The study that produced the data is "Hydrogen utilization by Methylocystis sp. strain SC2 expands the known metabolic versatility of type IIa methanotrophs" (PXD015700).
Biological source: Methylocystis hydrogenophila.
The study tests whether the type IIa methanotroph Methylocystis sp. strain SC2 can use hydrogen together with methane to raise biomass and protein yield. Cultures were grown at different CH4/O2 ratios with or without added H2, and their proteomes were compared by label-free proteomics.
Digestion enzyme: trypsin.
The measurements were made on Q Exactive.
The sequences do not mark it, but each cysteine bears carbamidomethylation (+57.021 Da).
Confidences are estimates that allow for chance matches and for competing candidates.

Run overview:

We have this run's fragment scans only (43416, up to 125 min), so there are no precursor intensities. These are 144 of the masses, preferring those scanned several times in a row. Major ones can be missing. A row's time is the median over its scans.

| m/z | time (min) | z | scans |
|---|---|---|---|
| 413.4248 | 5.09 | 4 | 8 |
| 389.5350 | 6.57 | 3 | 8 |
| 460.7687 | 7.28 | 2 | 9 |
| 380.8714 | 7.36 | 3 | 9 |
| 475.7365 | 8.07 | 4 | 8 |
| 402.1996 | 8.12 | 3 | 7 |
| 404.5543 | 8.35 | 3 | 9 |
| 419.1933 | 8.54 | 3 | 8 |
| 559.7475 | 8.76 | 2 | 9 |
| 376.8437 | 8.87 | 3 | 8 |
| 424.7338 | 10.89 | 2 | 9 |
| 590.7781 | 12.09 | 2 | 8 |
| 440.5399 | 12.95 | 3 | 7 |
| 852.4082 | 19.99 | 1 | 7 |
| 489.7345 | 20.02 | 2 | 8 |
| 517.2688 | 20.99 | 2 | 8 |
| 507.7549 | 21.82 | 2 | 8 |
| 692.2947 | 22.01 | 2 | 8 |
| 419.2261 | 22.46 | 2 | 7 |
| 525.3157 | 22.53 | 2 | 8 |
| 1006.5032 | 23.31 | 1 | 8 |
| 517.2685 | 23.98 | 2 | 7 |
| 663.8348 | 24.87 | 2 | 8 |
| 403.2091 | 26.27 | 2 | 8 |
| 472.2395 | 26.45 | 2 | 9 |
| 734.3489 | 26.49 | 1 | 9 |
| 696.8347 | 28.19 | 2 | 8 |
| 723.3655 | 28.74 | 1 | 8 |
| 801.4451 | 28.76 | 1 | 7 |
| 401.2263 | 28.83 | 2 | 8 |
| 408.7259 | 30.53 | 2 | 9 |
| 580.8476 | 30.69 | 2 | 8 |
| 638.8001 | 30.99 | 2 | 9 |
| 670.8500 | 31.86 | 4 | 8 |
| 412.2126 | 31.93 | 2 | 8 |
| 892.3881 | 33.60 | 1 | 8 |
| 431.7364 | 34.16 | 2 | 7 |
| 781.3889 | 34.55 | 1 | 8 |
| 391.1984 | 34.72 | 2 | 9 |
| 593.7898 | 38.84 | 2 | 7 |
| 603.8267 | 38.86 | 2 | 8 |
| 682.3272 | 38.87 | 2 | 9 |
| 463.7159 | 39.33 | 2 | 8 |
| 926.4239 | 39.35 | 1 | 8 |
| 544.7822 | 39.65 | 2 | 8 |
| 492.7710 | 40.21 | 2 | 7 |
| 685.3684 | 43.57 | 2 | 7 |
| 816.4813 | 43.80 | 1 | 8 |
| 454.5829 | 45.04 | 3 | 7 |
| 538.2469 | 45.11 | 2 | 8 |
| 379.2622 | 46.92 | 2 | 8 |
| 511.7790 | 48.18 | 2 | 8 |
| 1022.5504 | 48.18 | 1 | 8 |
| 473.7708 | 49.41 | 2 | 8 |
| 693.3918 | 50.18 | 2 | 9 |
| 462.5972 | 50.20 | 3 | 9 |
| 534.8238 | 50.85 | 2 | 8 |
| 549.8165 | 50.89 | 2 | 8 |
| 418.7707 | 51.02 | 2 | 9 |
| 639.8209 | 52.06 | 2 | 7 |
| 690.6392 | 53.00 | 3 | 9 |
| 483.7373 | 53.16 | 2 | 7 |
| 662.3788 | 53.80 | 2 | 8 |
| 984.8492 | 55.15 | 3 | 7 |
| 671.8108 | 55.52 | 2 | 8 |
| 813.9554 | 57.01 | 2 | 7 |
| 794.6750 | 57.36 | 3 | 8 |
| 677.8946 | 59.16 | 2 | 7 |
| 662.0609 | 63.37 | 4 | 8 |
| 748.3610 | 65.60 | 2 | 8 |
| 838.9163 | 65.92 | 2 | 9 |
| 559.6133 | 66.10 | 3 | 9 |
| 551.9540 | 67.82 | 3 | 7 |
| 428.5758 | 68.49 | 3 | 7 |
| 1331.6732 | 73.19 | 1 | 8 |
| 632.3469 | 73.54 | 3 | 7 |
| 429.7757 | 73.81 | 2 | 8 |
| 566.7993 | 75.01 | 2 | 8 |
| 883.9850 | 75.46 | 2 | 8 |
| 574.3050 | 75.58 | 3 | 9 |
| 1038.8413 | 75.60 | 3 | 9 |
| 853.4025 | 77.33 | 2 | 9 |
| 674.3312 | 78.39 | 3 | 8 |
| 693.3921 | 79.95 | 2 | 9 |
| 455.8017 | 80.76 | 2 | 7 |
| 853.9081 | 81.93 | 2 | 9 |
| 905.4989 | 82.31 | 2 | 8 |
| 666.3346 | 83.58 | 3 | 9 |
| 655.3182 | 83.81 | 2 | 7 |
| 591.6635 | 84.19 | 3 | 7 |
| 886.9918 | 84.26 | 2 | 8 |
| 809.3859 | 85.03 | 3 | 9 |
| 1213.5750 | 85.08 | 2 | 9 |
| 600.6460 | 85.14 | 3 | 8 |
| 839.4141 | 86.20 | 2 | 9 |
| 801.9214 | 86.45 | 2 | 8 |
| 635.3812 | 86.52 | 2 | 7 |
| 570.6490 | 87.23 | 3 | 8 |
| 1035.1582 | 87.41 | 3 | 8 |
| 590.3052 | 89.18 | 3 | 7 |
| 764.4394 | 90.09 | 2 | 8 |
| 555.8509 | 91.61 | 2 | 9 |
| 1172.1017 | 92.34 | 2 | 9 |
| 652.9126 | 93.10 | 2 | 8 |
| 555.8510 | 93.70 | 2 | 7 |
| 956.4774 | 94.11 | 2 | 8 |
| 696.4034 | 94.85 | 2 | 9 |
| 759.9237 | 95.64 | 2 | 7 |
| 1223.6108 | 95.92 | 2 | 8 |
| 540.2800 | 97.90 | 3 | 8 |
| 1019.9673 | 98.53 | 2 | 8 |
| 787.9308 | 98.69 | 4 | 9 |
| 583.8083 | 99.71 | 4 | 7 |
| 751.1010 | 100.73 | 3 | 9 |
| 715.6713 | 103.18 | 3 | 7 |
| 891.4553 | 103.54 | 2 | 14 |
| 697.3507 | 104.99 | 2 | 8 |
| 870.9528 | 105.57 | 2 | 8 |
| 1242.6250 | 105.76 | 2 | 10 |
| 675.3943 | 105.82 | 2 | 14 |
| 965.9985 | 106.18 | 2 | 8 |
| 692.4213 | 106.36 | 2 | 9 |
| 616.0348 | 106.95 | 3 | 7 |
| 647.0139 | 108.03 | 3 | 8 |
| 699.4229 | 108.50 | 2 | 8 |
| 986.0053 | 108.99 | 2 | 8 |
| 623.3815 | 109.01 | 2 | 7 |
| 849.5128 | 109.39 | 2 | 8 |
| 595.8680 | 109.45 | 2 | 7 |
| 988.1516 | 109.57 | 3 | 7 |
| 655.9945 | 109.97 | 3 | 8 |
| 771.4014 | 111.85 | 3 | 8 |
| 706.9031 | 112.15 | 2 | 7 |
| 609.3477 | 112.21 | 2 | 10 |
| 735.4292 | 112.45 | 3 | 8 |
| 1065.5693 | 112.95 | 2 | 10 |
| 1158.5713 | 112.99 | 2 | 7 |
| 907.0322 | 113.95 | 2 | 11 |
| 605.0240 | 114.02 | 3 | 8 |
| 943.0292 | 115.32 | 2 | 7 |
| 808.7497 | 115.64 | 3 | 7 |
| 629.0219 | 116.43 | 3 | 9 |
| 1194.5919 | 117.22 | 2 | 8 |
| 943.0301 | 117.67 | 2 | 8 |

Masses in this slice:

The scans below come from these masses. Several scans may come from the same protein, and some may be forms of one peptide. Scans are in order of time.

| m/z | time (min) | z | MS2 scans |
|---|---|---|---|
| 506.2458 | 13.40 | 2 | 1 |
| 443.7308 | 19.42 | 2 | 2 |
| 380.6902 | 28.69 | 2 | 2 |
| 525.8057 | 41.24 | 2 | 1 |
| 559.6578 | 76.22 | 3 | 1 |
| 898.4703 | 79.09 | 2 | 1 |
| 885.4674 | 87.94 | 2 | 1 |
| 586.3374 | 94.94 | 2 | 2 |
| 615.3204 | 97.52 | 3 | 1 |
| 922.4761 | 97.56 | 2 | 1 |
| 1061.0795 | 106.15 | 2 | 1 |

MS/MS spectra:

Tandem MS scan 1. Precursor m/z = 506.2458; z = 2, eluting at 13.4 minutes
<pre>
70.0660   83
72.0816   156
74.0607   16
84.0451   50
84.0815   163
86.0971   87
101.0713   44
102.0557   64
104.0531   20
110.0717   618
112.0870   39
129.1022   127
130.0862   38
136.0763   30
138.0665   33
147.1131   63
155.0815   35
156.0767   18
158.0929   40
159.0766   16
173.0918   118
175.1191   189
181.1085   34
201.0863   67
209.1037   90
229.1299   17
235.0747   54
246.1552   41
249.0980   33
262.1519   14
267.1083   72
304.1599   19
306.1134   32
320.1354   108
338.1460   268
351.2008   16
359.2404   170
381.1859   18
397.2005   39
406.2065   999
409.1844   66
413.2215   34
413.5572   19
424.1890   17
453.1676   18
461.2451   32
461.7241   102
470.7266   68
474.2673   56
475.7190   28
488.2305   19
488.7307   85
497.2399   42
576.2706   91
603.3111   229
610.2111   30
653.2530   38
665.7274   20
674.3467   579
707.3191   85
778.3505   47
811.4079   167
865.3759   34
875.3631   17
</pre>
Candidate peptides:
- AEHAEDLAR (99%)
From: aminomethyltransferase (gcvT, A0A3G8M857, Methylocystis rosea)
Fragment annotation:
* 406.2065 = y7²⁺
* 110.0717 = Imm-H
* 674.3467 = y6
* 338.1460 = b3
* 603.3111 = y5
* 175.1191 = y1
* 359.2404 = y3
* 811.4079 = y7
* 173.0918 = a2
* 320.1354 = b3-H2O
* 461.7241 = y8-H2O²⁺
* 209.1037 = internal HA
* 86.0971 = Imm-L/I
* 267.1083 = internal EH
* 470.7266 = y8²⁺
* 201.0863 = b2
* 409.1844 = b4
* 102.0557 = Imm-E
* 474.2673 = y4
* 84.0451 = Imm-E-H2O
* 497.2399 = precursor-H2O²⁺
* 246.1552 = y2
* 158.0929 = y1-NH3
* 112.0870 = Imm-R-NH3
* 397.2005 = y7-H2O²⁺
* 653.2530 = b6
* 181.1085 = internal HA-CO
* 249.0980 = internal EH-H2O
* 381.1859 = a4
* 229.1299 = y2-NH3
Apparently also in the isolation window: M[Oxidation]SAMDNATR (2+, m/z 506.71): b2 235.0747, b3 306.1134, y4 461.2451, y5 576.2706, y6 707.3191, y7 778.3505

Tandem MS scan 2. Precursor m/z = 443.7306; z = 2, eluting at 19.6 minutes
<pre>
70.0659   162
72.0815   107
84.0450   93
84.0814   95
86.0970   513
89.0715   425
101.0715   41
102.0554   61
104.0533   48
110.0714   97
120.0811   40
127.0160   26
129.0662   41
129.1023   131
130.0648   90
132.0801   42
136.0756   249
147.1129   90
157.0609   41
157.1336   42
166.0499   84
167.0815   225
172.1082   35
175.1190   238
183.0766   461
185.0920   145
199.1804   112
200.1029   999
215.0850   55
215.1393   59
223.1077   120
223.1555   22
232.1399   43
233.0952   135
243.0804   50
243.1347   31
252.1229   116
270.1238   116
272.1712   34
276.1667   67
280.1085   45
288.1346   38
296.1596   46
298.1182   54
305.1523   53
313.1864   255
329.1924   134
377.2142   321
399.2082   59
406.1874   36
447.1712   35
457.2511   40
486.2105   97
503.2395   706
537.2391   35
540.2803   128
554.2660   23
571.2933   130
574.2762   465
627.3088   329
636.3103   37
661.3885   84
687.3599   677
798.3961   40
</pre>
Candidate peptides:
- AQLAPACR (99%)
From: Alkaline proteinase inhibitor/ Outer membrane lipoprotein Omp19 domain-containing protein (F7D13_02045, A0ABX6EDE1, Methylocystis rosea)
Fragment annotation:
* 200.1029 = b2
* 503.2395 = y4
* 687.3599 = y6
* 86.0970 = Imm-L/I
* 574.2762 = y5
* 183.0766 = b2-NH3
* 313.1864 = b3
* 175.1190 = y1
* 70.0659 = Imm-P
* 252.1229 = y4²⁺
* 486.2105 = y4-NH3
* 84.0450 = Imm-Q-NH3
* 296.1596 = b3-NH3
* 101.0715 = Imm-Q
* 798.3961 = y7-NH3
* 406.1874 = y3
* 172.1082 = a2

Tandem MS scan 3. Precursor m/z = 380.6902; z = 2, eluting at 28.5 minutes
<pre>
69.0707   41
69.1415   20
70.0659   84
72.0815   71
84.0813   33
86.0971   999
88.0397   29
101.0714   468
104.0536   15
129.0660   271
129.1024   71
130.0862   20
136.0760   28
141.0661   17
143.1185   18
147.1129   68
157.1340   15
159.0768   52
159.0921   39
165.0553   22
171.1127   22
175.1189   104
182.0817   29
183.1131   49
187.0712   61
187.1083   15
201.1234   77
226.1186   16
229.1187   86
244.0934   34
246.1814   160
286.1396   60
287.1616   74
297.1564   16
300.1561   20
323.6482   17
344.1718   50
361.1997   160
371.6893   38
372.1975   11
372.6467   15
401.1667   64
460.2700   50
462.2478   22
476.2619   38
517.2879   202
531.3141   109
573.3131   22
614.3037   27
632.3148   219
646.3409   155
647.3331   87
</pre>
Candidate peptides:
- GADGVWR (98%)
From: Alkaline proteinase inhibitor/ Outer membrane lipoprotein Omp19 domain-containing protein (F7D13_02045, A0ABX6EDE1, Methylocystis rosea)
Fragment annotation:
* 101.0714 = a2
* 129.0660 = b2
* 632.3148 = y5
* 517.2879 = y4
* 361.1997 = y2
* 175.1189 = y1
* 72.0815 = Imm-V
* 460.2700 = y3
* 344.1718 = y2-NH3
* 159.0921 = Imm-W
* 371.6893 = precursor-H2O²⁺
* 244.0934 = b3
* 88.0397 = Imm-D
* 614.3037 = y5-H2O

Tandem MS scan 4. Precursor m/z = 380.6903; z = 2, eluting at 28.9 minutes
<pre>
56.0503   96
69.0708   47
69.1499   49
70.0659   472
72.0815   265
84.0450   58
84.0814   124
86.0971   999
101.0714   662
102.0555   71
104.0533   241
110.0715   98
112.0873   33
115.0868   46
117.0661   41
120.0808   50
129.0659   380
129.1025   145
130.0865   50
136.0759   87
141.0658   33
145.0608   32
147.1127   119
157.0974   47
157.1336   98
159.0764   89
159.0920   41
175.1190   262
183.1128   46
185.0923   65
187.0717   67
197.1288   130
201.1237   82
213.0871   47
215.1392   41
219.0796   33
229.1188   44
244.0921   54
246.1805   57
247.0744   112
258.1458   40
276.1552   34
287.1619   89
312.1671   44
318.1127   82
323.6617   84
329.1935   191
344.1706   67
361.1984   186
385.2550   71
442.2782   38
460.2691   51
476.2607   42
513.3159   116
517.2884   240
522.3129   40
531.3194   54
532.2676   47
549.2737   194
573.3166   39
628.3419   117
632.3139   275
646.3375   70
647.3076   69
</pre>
Same precursor as scan 3 and at about the same time. Recurring here: scan 3's b2, b3, y1, y2, y3, y4 and y5.
Candidate peptides:
- GADGVWR (98%)
From: Alkaline proteinase inhibitor/ Outer membrane lipoprotein Omp19 domain-containing protein (F7D13_02045, A0ABX6EDE1, Methylocystis rosea)
Fragment annotation:
* 101.0714 = a2
* 129.0659 = b2
* 632.3139 = y5
* 72.0815 = Imm-V
* 175.1190 = y1
* 517.2884 = y4
* 361.1984 = y2
* 344.1706 = y2-NH3
* 244.0921 = b3
* 460.2691 = y3
* 159.0920 = Imm-W
* 112.0873 = Imm-R-NH3
Apparently also in the isolation window: MDAIPGR (2+, m/z 380.19): b2 247.0744, b3 318.1127, y3 329.1935, y4 442.2782, y5 513.3159, y6 628.3419

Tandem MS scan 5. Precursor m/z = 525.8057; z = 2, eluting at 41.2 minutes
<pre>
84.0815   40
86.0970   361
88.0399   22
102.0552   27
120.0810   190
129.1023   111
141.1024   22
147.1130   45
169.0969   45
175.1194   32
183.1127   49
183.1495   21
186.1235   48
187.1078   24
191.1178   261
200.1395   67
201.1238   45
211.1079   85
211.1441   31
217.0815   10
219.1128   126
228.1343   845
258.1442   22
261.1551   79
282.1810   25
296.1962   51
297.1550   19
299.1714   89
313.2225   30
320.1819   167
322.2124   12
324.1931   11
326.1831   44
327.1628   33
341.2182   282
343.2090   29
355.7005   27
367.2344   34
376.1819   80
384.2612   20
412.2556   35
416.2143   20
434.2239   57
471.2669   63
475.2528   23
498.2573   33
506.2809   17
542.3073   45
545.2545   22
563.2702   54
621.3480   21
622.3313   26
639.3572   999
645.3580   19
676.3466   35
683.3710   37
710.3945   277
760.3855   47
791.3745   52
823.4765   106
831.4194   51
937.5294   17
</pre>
Candidate peptides: none found
Several fragments fit a peptide of similar m/z: GKPLATDVDIEGTEK (3+, m/z 524.94): y1 147.1130, b2 186.1235, y4 434.2239, y5 563.2702, y6 676.3466, b7 683.3710, y7 791.3745

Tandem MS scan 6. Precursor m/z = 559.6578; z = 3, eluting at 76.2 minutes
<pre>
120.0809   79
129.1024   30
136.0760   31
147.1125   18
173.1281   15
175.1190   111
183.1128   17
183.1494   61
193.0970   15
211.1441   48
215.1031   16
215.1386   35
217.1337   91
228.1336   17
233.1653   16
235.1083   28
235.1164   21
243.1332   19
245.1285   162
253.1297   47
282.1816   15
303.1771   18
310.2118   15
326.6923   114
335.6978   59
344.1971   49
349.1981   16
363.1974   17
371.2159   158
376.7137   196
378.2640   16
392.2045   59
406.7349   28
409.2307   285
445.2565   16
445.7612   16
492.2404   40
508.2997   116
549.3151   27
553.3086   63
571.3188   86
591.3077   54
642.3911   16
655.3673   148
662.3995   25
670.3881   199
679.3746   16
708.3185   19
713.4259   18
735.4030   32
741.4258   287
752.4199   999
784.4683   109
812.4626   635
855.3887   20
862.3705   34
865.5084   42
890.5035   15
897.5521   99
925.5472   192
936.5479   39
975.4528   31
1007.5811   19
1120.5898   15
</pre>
Candidate peptides:
- RVDVTVAALPFVPHR (99%)
From: aminomethyltransferase (gcvT, A0A3G8M857, Methylocystis rosea)
Fragment annotation:
* 752.4199 = y6
* 812.4626 = b8
* 741.4258 = b7
* 409.2307 = y3
* 670.3881 = b6
* 376.7137 = y6²⁺
* 925.5472 = b9
* 245.1285 = internal PF
* 371.2159 = b7²⁺
* 655.3673 = y5
* 508.2997 = y4
* 326.6923 = b6-H2O²⁺
* 175.1190 = y1
* 784.4683 = a8
* 897.5521 = a9
* 217.1337 = internal PF-CO
* 571.3188 = b5
* 120.0809 = b2-NH3²⁺
* 553.3086 = b5-H2O
* 183.1494 = internal LP-CO
* 335.6978 = b6²⁺
* 392.2045 = y3-NH3
* 344.1971 = internal PFV
* 211.1441 = internal LP
* 865.5084 = y7
* 936.5479 = y8
* 406.7349 = b8²⁺
* 1007.5811 = y9
* 713.4259 = a7
* 642.3911 = a6
* 215.1031 = internal VD
* 282.1816 = internal ALP

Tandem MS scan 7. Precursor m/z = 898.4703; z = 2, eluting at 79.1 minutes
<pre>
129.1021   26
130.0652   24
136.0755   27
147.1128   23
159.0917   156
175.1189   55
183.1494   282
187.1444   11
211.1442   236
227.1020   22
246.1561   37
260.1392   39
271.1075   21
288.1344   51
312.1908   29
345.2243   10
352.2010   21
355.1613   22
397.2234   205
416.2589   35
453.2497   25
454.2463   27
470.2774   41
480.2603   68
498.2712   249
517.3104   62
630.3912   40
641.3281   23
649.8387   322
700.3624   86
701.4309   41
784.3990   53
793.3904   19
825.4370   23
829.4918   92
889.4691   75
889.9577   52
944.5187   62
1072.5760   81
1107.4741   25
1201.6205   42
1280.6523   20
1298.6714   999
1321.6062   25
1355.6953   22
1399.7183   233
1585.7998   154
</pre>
Candidate peptides:
- PIWTPEQDQALTAVAR (99%)
From: AAA family ATPase (F7D13_02030, A0ABX6EMB3, Methylocystis rosea)
Fragment annotation:
* 1298.6714 = y12
* 649.8387 = y12²⁺
* 183.1494 = a2
* 498.2712 = b4
* 211.1442 = b2
* 1399.7183 = y13
* 397.2234 = b3
* 159.0917 = Imm-W
* 1585.7998 = y14
* 829.4918 = y8
* 700.3624 = y13²⁺
* 1072.5760 = y10
* 889.4691 = precursor-H2O²⁺
* 480.2603 = b4-H2O
* 517.3104 = y5
* 944.5187 = y9
* 175.1189 = y1
* 784.3990 = y14-H2O²⁺
* 889.9577 = precursor-NH3²⁺
* 288.1344 = internal WT
* 1201.6205 = y11
* 470.2774 = a4
* 701.4309 = y7
* 630.3912 = y6
* 260.1392 = internal WT-CO
* 246.1561 = y2
* 416.2589 = y4
* 641.3281 = y12-NH3²⁺
* 355.1613 = internal PEQ
* 227.1020 = internal PE
* 1280.6523 = y12-H2O
* 345.2243 = y3

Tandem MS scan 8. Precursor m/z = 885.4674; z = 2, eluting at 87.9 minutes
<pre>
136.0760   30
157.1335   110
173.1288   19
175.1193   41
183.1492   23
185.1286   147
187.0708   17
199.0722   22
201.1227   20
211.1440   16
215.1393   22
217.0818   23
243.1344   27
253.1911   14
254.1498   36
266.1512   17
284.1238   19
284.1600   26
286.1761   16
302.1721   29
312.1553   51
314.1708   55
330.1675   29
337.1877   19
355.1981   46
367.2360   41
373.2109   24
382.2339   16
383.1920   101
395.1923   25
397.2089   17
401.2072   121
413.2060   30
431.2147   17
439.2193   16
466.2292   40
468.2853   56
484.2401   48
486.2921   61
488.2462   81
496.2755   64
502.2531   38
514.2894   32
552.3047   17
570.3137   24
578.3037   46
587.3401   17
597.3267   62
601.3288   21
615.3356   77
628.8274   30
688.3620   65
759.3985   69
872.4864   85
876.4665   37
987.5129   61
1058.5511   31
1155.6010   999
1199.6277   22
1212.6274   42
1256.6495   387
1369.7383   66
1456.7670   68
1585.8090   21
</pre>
Candidate peptides:
- ALESLTPADLASLSPER (99%)
From: aminomethyltransferase (gcvT, A0A3G8M857, Methylocystis rosea)
Fragment annotation:
* 1155.6010 = y11
* 1256.6495 = y12
* 185.1286 = b2
* 401.2072 = b4
* 157.1335 = a2
* 383.1920 = b4-H2O
* 872.4864 = y8
* 488.2462 = y4
* 615.3356 = b6
* 759.3985 = y7
* 1456.7670 = y14
* 688.3620 = y6
* 496.2755 = b5-H2O
* 597.3267 = b6-H2O
* 486.2921 = a5
* 987.5129 = y9
* 314.1708 = b3
* 312.1553 = internal LES-H2O
* 578.3037 = y11²⁺
* 175.1193 = y1
* 876.4665 = precursor-H2O²⁺
* 514.2894 = b5
* 1058.5511 = y10
* 628.8274 = y12²⁺
* 302.1721 = internal SLT
* 330.1675 = internal LES
* 243.1344 = internal LE
* 284.1600 = internal SLT-H2O
* 373.2109 = a4
* 217.0818 = internal ES
* 215.1393 = internal LT
* 199.0722 = internal ES-H2O
* 601.3288 = y5
* 1585.8090 = y15
* 201.1227 = internal SL
* 284.1238 = internal PAD
* 173.1288 = internal SL-CO
* 397.2089 = internal PADL
* 587.3401 = a6
* 431.2147 = internal ESLT
* 187.0708 = internal AD
* 286.1761 = a3

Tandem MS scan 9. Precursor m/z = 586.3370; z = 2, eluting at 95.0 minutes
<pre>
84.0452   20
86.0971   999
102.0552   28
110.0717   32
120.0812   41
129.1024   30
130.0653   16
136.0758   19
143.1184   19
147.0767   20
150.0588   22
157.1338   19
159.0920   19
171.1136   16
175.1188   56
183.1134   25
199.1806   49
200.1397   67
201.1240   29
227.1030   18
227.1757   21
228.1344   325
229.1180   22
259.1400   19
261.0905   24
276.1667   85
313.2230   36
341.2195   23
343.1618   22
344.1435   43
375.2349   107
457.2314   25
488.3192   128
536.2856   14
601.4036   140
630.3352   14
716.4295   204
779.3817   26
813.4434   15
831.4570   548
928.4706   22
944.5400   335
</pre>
Candidate peptides:
- GGILDDLLVTR (99%)
From: aminomethyltransferase (gcvT, A0A3G8M857, Methylocystis rosea)
Fragment annotation:
* 86.0971 = Imm-L/I
* 831.4570 = y7
* 944.5400 = y8
* 228.1344 = b3
* 716.4295 = y6
* 601.4036 = y5
* 488.3192 = y4
* 375.2349 = y3
* 276.1667 = y2
* 200.1397 = a3
* 175.1188 = y1
* 199.1806 = internal IL-CO
* 344.1435 = internal LDD
* 313.2230 = a4
* 201.1240 = internal VT
* 183.1134 = internal VT-H2O
* 457.2314 = internal ILDD
* 341.2195 = b4
* 229.1180 = internal LD
* 227.1757 = internal IL
* 259.1400 = y2-NH3
* 143.1184 = internal GI-CO
* 171.1136 = internal GI
* 813.4434 = y7-H2O

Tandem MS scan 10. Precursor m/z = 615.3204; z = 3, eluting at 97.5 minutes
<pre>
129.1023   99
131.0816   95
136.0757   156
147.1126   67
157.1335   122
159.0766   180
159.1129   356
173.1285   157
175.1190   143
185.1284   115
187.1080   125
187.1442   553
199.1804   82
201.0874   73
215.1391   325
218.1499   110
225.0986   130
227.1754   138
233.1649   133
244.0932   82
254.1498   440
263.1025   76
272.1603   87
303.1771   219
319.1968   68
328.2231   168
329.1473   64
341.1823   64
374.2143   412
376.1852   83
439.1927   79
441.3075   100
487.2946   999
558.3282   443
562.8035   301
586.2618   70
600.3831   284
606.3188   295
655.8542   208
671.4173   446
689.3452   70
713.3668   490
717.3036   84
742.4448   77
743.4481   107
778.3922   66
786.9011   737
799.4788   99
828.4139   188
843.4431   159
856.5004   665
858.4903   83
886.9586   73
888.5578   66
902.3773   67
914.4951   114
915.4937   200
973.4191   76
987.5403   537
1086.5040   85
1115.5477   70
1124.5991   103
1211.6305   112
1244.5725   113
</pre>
Candidate peptides:
- ASLFDVSHMGQAILAGAR (99%)
From: aminomethyltransferase (gcvT, A0A3G8M857, Methylocystis rosea)
Fragment annotation:
* 487.2946 = y5
* 786.9011 = y15²⁺
* 856.5004 = y9
* 987.5403 = y10
* 713.3668 = y14²⁺
* 671.4173 = y7
* 254.1498 = b3-H2O
* 374.2143 = y4
* 159.1129 = internal VS-CO
* 562.8035 = y11²⁺
* 606.3188 = y12²⁺
* 600.3831 = y6
* 303.1771 = y3
* 655.8542 = y13²⁺
* 159.0766 = b2
* 843.4431 = y16²⁺
* 175.1190 = y1
* 227.1754 = internal IL
* 225.0986 = internal SH
* 187.1080 = internal VS
* 157.1335 = internal AI-CO
* 185.1284 = internal AI
* 1244.5725 = b12
* 1211.6305 = y12
* 1124.5991 = y11
* 799.4788 = y8
* 131.0816 = a2
* 272.1603 = b3
* 376.1852 = internal LFD
* 199.1804 = internal IL-CO
* 439.1927 = internal DVSH
* 263.1025 = internal FD
* 886.9586 = y17²⁺
* 778.3922 = y15-NH3²⁺
Apparently also in the isolation window: TILLLAETAGDAIAPATAK (3+, m/z 614.02): y1 147.1126, b2 215.1391, y2 218.1499, y3 319.1968, b3 328.2231, b4 441.3075, y6 558.3282, y8 742.4448, y10 914.4951

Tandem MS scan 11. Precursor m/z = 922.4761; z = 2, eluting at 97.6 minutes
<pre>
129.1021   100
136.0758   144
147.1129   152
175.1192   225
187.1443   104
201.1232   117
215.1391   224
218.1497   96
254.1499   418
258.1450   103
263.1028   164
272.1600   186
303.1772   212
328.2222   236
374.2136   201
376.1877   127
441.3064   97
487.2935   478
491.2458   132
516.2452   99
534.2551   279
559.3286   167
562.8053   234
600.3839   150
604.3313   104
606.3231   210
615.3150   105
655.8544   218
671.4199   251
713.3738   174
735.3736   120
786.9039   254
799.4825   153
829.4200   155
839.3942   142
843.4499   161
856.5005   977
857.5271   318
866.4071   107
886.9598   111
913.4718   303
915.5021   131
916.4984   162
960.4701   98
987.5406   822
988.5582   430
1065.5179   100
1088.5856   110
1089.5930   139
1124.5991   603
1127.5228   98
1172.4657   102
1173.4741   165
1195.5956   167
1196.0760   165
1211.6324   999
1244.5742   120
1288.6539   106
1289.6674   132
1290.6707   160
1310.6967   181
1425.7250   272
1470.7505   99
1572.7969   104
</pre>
Same neutral mass as scan 10, at another charge and at about the same time. Shared peaks include that scan's y11²⁺, y12, y12²⁺, y13²⁺, y14²⁺, y15²⁺, y16²⁺ and y17²⁺.
Candidate peptides:
- ASLFDVSHMGQAILAGAR (99%)
From: aminomethyltransferase (gcvT, A0A3G8M857, Methylocystis rosea)
Fragment annotation:
* 1211.6324 = y12
* 856.5005 = y9
* 987.5406 = y10
* 1124.5991 = y11
* 487.2935 = y5
* 254.1499 = b3-H2O
* 913.4718 = precursor-H2O²⁺
* 534.2551 = b5
* 1425.7250 = y14
* 786.9039 = y15²⁺
* 671.4199 = y7
* 562.8053 = y11²⁺
* 175.1192 = y1
* 655.8544 = y13²⁺
* 303.1772 = y3
* 606.3231 = y12²⁺
* 374.2136 = y4
* 272.1600 = b3
* 1310.6967 = y13
* 713.3738 = y14²⁺
* 263.1028 = internal FD
* 843.4499 = y16²⁺
* 799.4825 = y8
* 600.3839 = y6
* 839.3942 = b8-H2O
* 376.1877 = internal LFD
* 1244.5742 = b12
* 201.1232 = internal SL
* 886.9598 = y17²⁺
* 615.3150 = b6-H2O
* 1572.7969 = y15
* 516.2452 = b5-H2O
* 1470.7505 = b14

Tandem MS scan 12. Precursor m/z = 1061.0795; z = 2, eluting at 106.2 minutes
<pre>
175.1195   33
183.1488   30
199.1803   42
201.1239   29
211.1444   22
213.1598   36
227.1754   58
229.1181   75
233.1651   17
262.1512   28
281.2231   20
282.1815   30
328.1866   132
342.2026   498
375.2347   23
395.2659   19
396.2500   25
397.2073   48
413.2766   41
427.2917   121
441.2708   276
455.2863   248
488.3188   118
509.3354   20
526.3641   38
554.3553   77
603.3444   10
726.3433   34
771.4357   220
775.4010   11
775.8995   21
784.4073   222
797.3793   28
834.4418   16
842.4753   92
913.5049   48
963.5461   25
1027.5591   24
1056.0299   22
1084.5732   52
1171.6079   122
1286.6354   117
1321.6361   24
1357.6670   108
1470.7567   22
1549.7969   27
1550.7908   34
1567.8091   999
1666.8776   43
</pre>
Candidate peptides:
- IIDLVPLADSGNAAPADLLSR (99%)
From: Uncharacterized protein (F7D13_18175, A0ABX6ESN3, Methylocystis rosea)
Fragment annotation:
* 1567.8091 = y16
* 342.2026 = b3
* 441.2708 = internal IDLV
* 455.2863 = b4
* 784.4073 = y16²⁺
* 771.4357 = y7
* 328.1866 = internal DLV
* 1171.6079 = y12
* 427.2917 = a4
* 488.3188 = y4
* 1286.6354 = y13
* 1357.6670 = y14
* 842.4753 = y8
* 554.3553 = b5
* 229.1181 = internal ID
* 227.1754 = b2
* 1084.5732 = y11
* 913.5049 = y9
* 397.2073 = internal PLAD
* 1666.8776 = y17
* 199.1803 = a2
* 526.3641 = a5
* 213.1598 = internal LV
* 1550.7908 = y16-NH3
* 175.1195 = y1
* 183.1488 = internal PL-CO
* 282.1815 = internal PLA
* 201.1239 = internal LS
* 262.1512 = y2
* 1549.7969 = y16-H2O
* 1027.5591 = y10
* 375.2347 = y3
* 211.1444 = internal PL
* 1470.7567 = y15
* 775.8995 = y16-NH3²⁺
* 775.4010 = y16-H2O²⁺
* 603.3444 = y5

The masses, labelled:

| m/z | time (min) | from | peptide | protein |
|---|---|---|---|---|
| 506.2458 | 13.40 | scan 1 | AEHAEDLAR | gcvT |
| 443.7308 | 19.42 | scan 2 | AQLAPACR | Alkaline proteinase inhibitor/ Outer membrane lipoprotein Omp19 domain-containing protein (A0ABX6EDE1) |
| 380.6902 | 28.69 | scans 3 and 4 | GADGVWR | Alkaline proteinase inhibitor/ Outer membrane lipoprotein Omp19 domain-containing protein (A0ABX6EDE1) |
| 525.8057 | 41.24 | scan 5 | not assigned | - |
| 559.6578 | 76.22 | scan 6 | RVDVTVAALPFVPHR | gcvT |
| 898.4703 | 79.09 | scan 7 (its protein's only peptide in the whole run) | PIWTPEQDQALTAVAR | AAA family ATPase (A0ABX6EMB3) (rests on one peptide) |
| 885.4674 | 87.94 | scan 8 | ALESLTPADLASLSPER | gcvT |
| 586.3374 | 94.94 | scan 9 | GGILDDLLVTR | gcvT |
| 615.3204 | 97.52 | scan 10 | ASLFDVSHMGQAILAGAR | gcvT |
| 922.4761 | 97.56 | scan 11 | ASLFDVSHMGQAILAGAR | gcvT |
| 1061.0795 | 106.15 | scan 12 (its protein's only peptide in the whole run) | IIDLVPLADSGNAAPADLLSR | Uncharacterized protein (A0ABX6ESN3) (rests on one peptide) |

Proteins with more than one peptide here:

- Scans 1, 6, 8, 9, 10 and 11: 5 peptides of aminomethyltransferase (gcvT, A0A3G8M857, Methylocystis rosea). These scans cover residues 58-75, 79-95, 106-116, 212-220 and 360-374 of its 385 residues.
- Scans 2, 3 and 4: 2 peptides of Alkaline proteinase inhibitor/ Outer membrane lipoprotein Omp19 domain-containing protein (F7D13_02045, A0ABX6EDE1, Methylocystis rosea). These scans cover residues 70-77 and 111-117 of its 131 residues.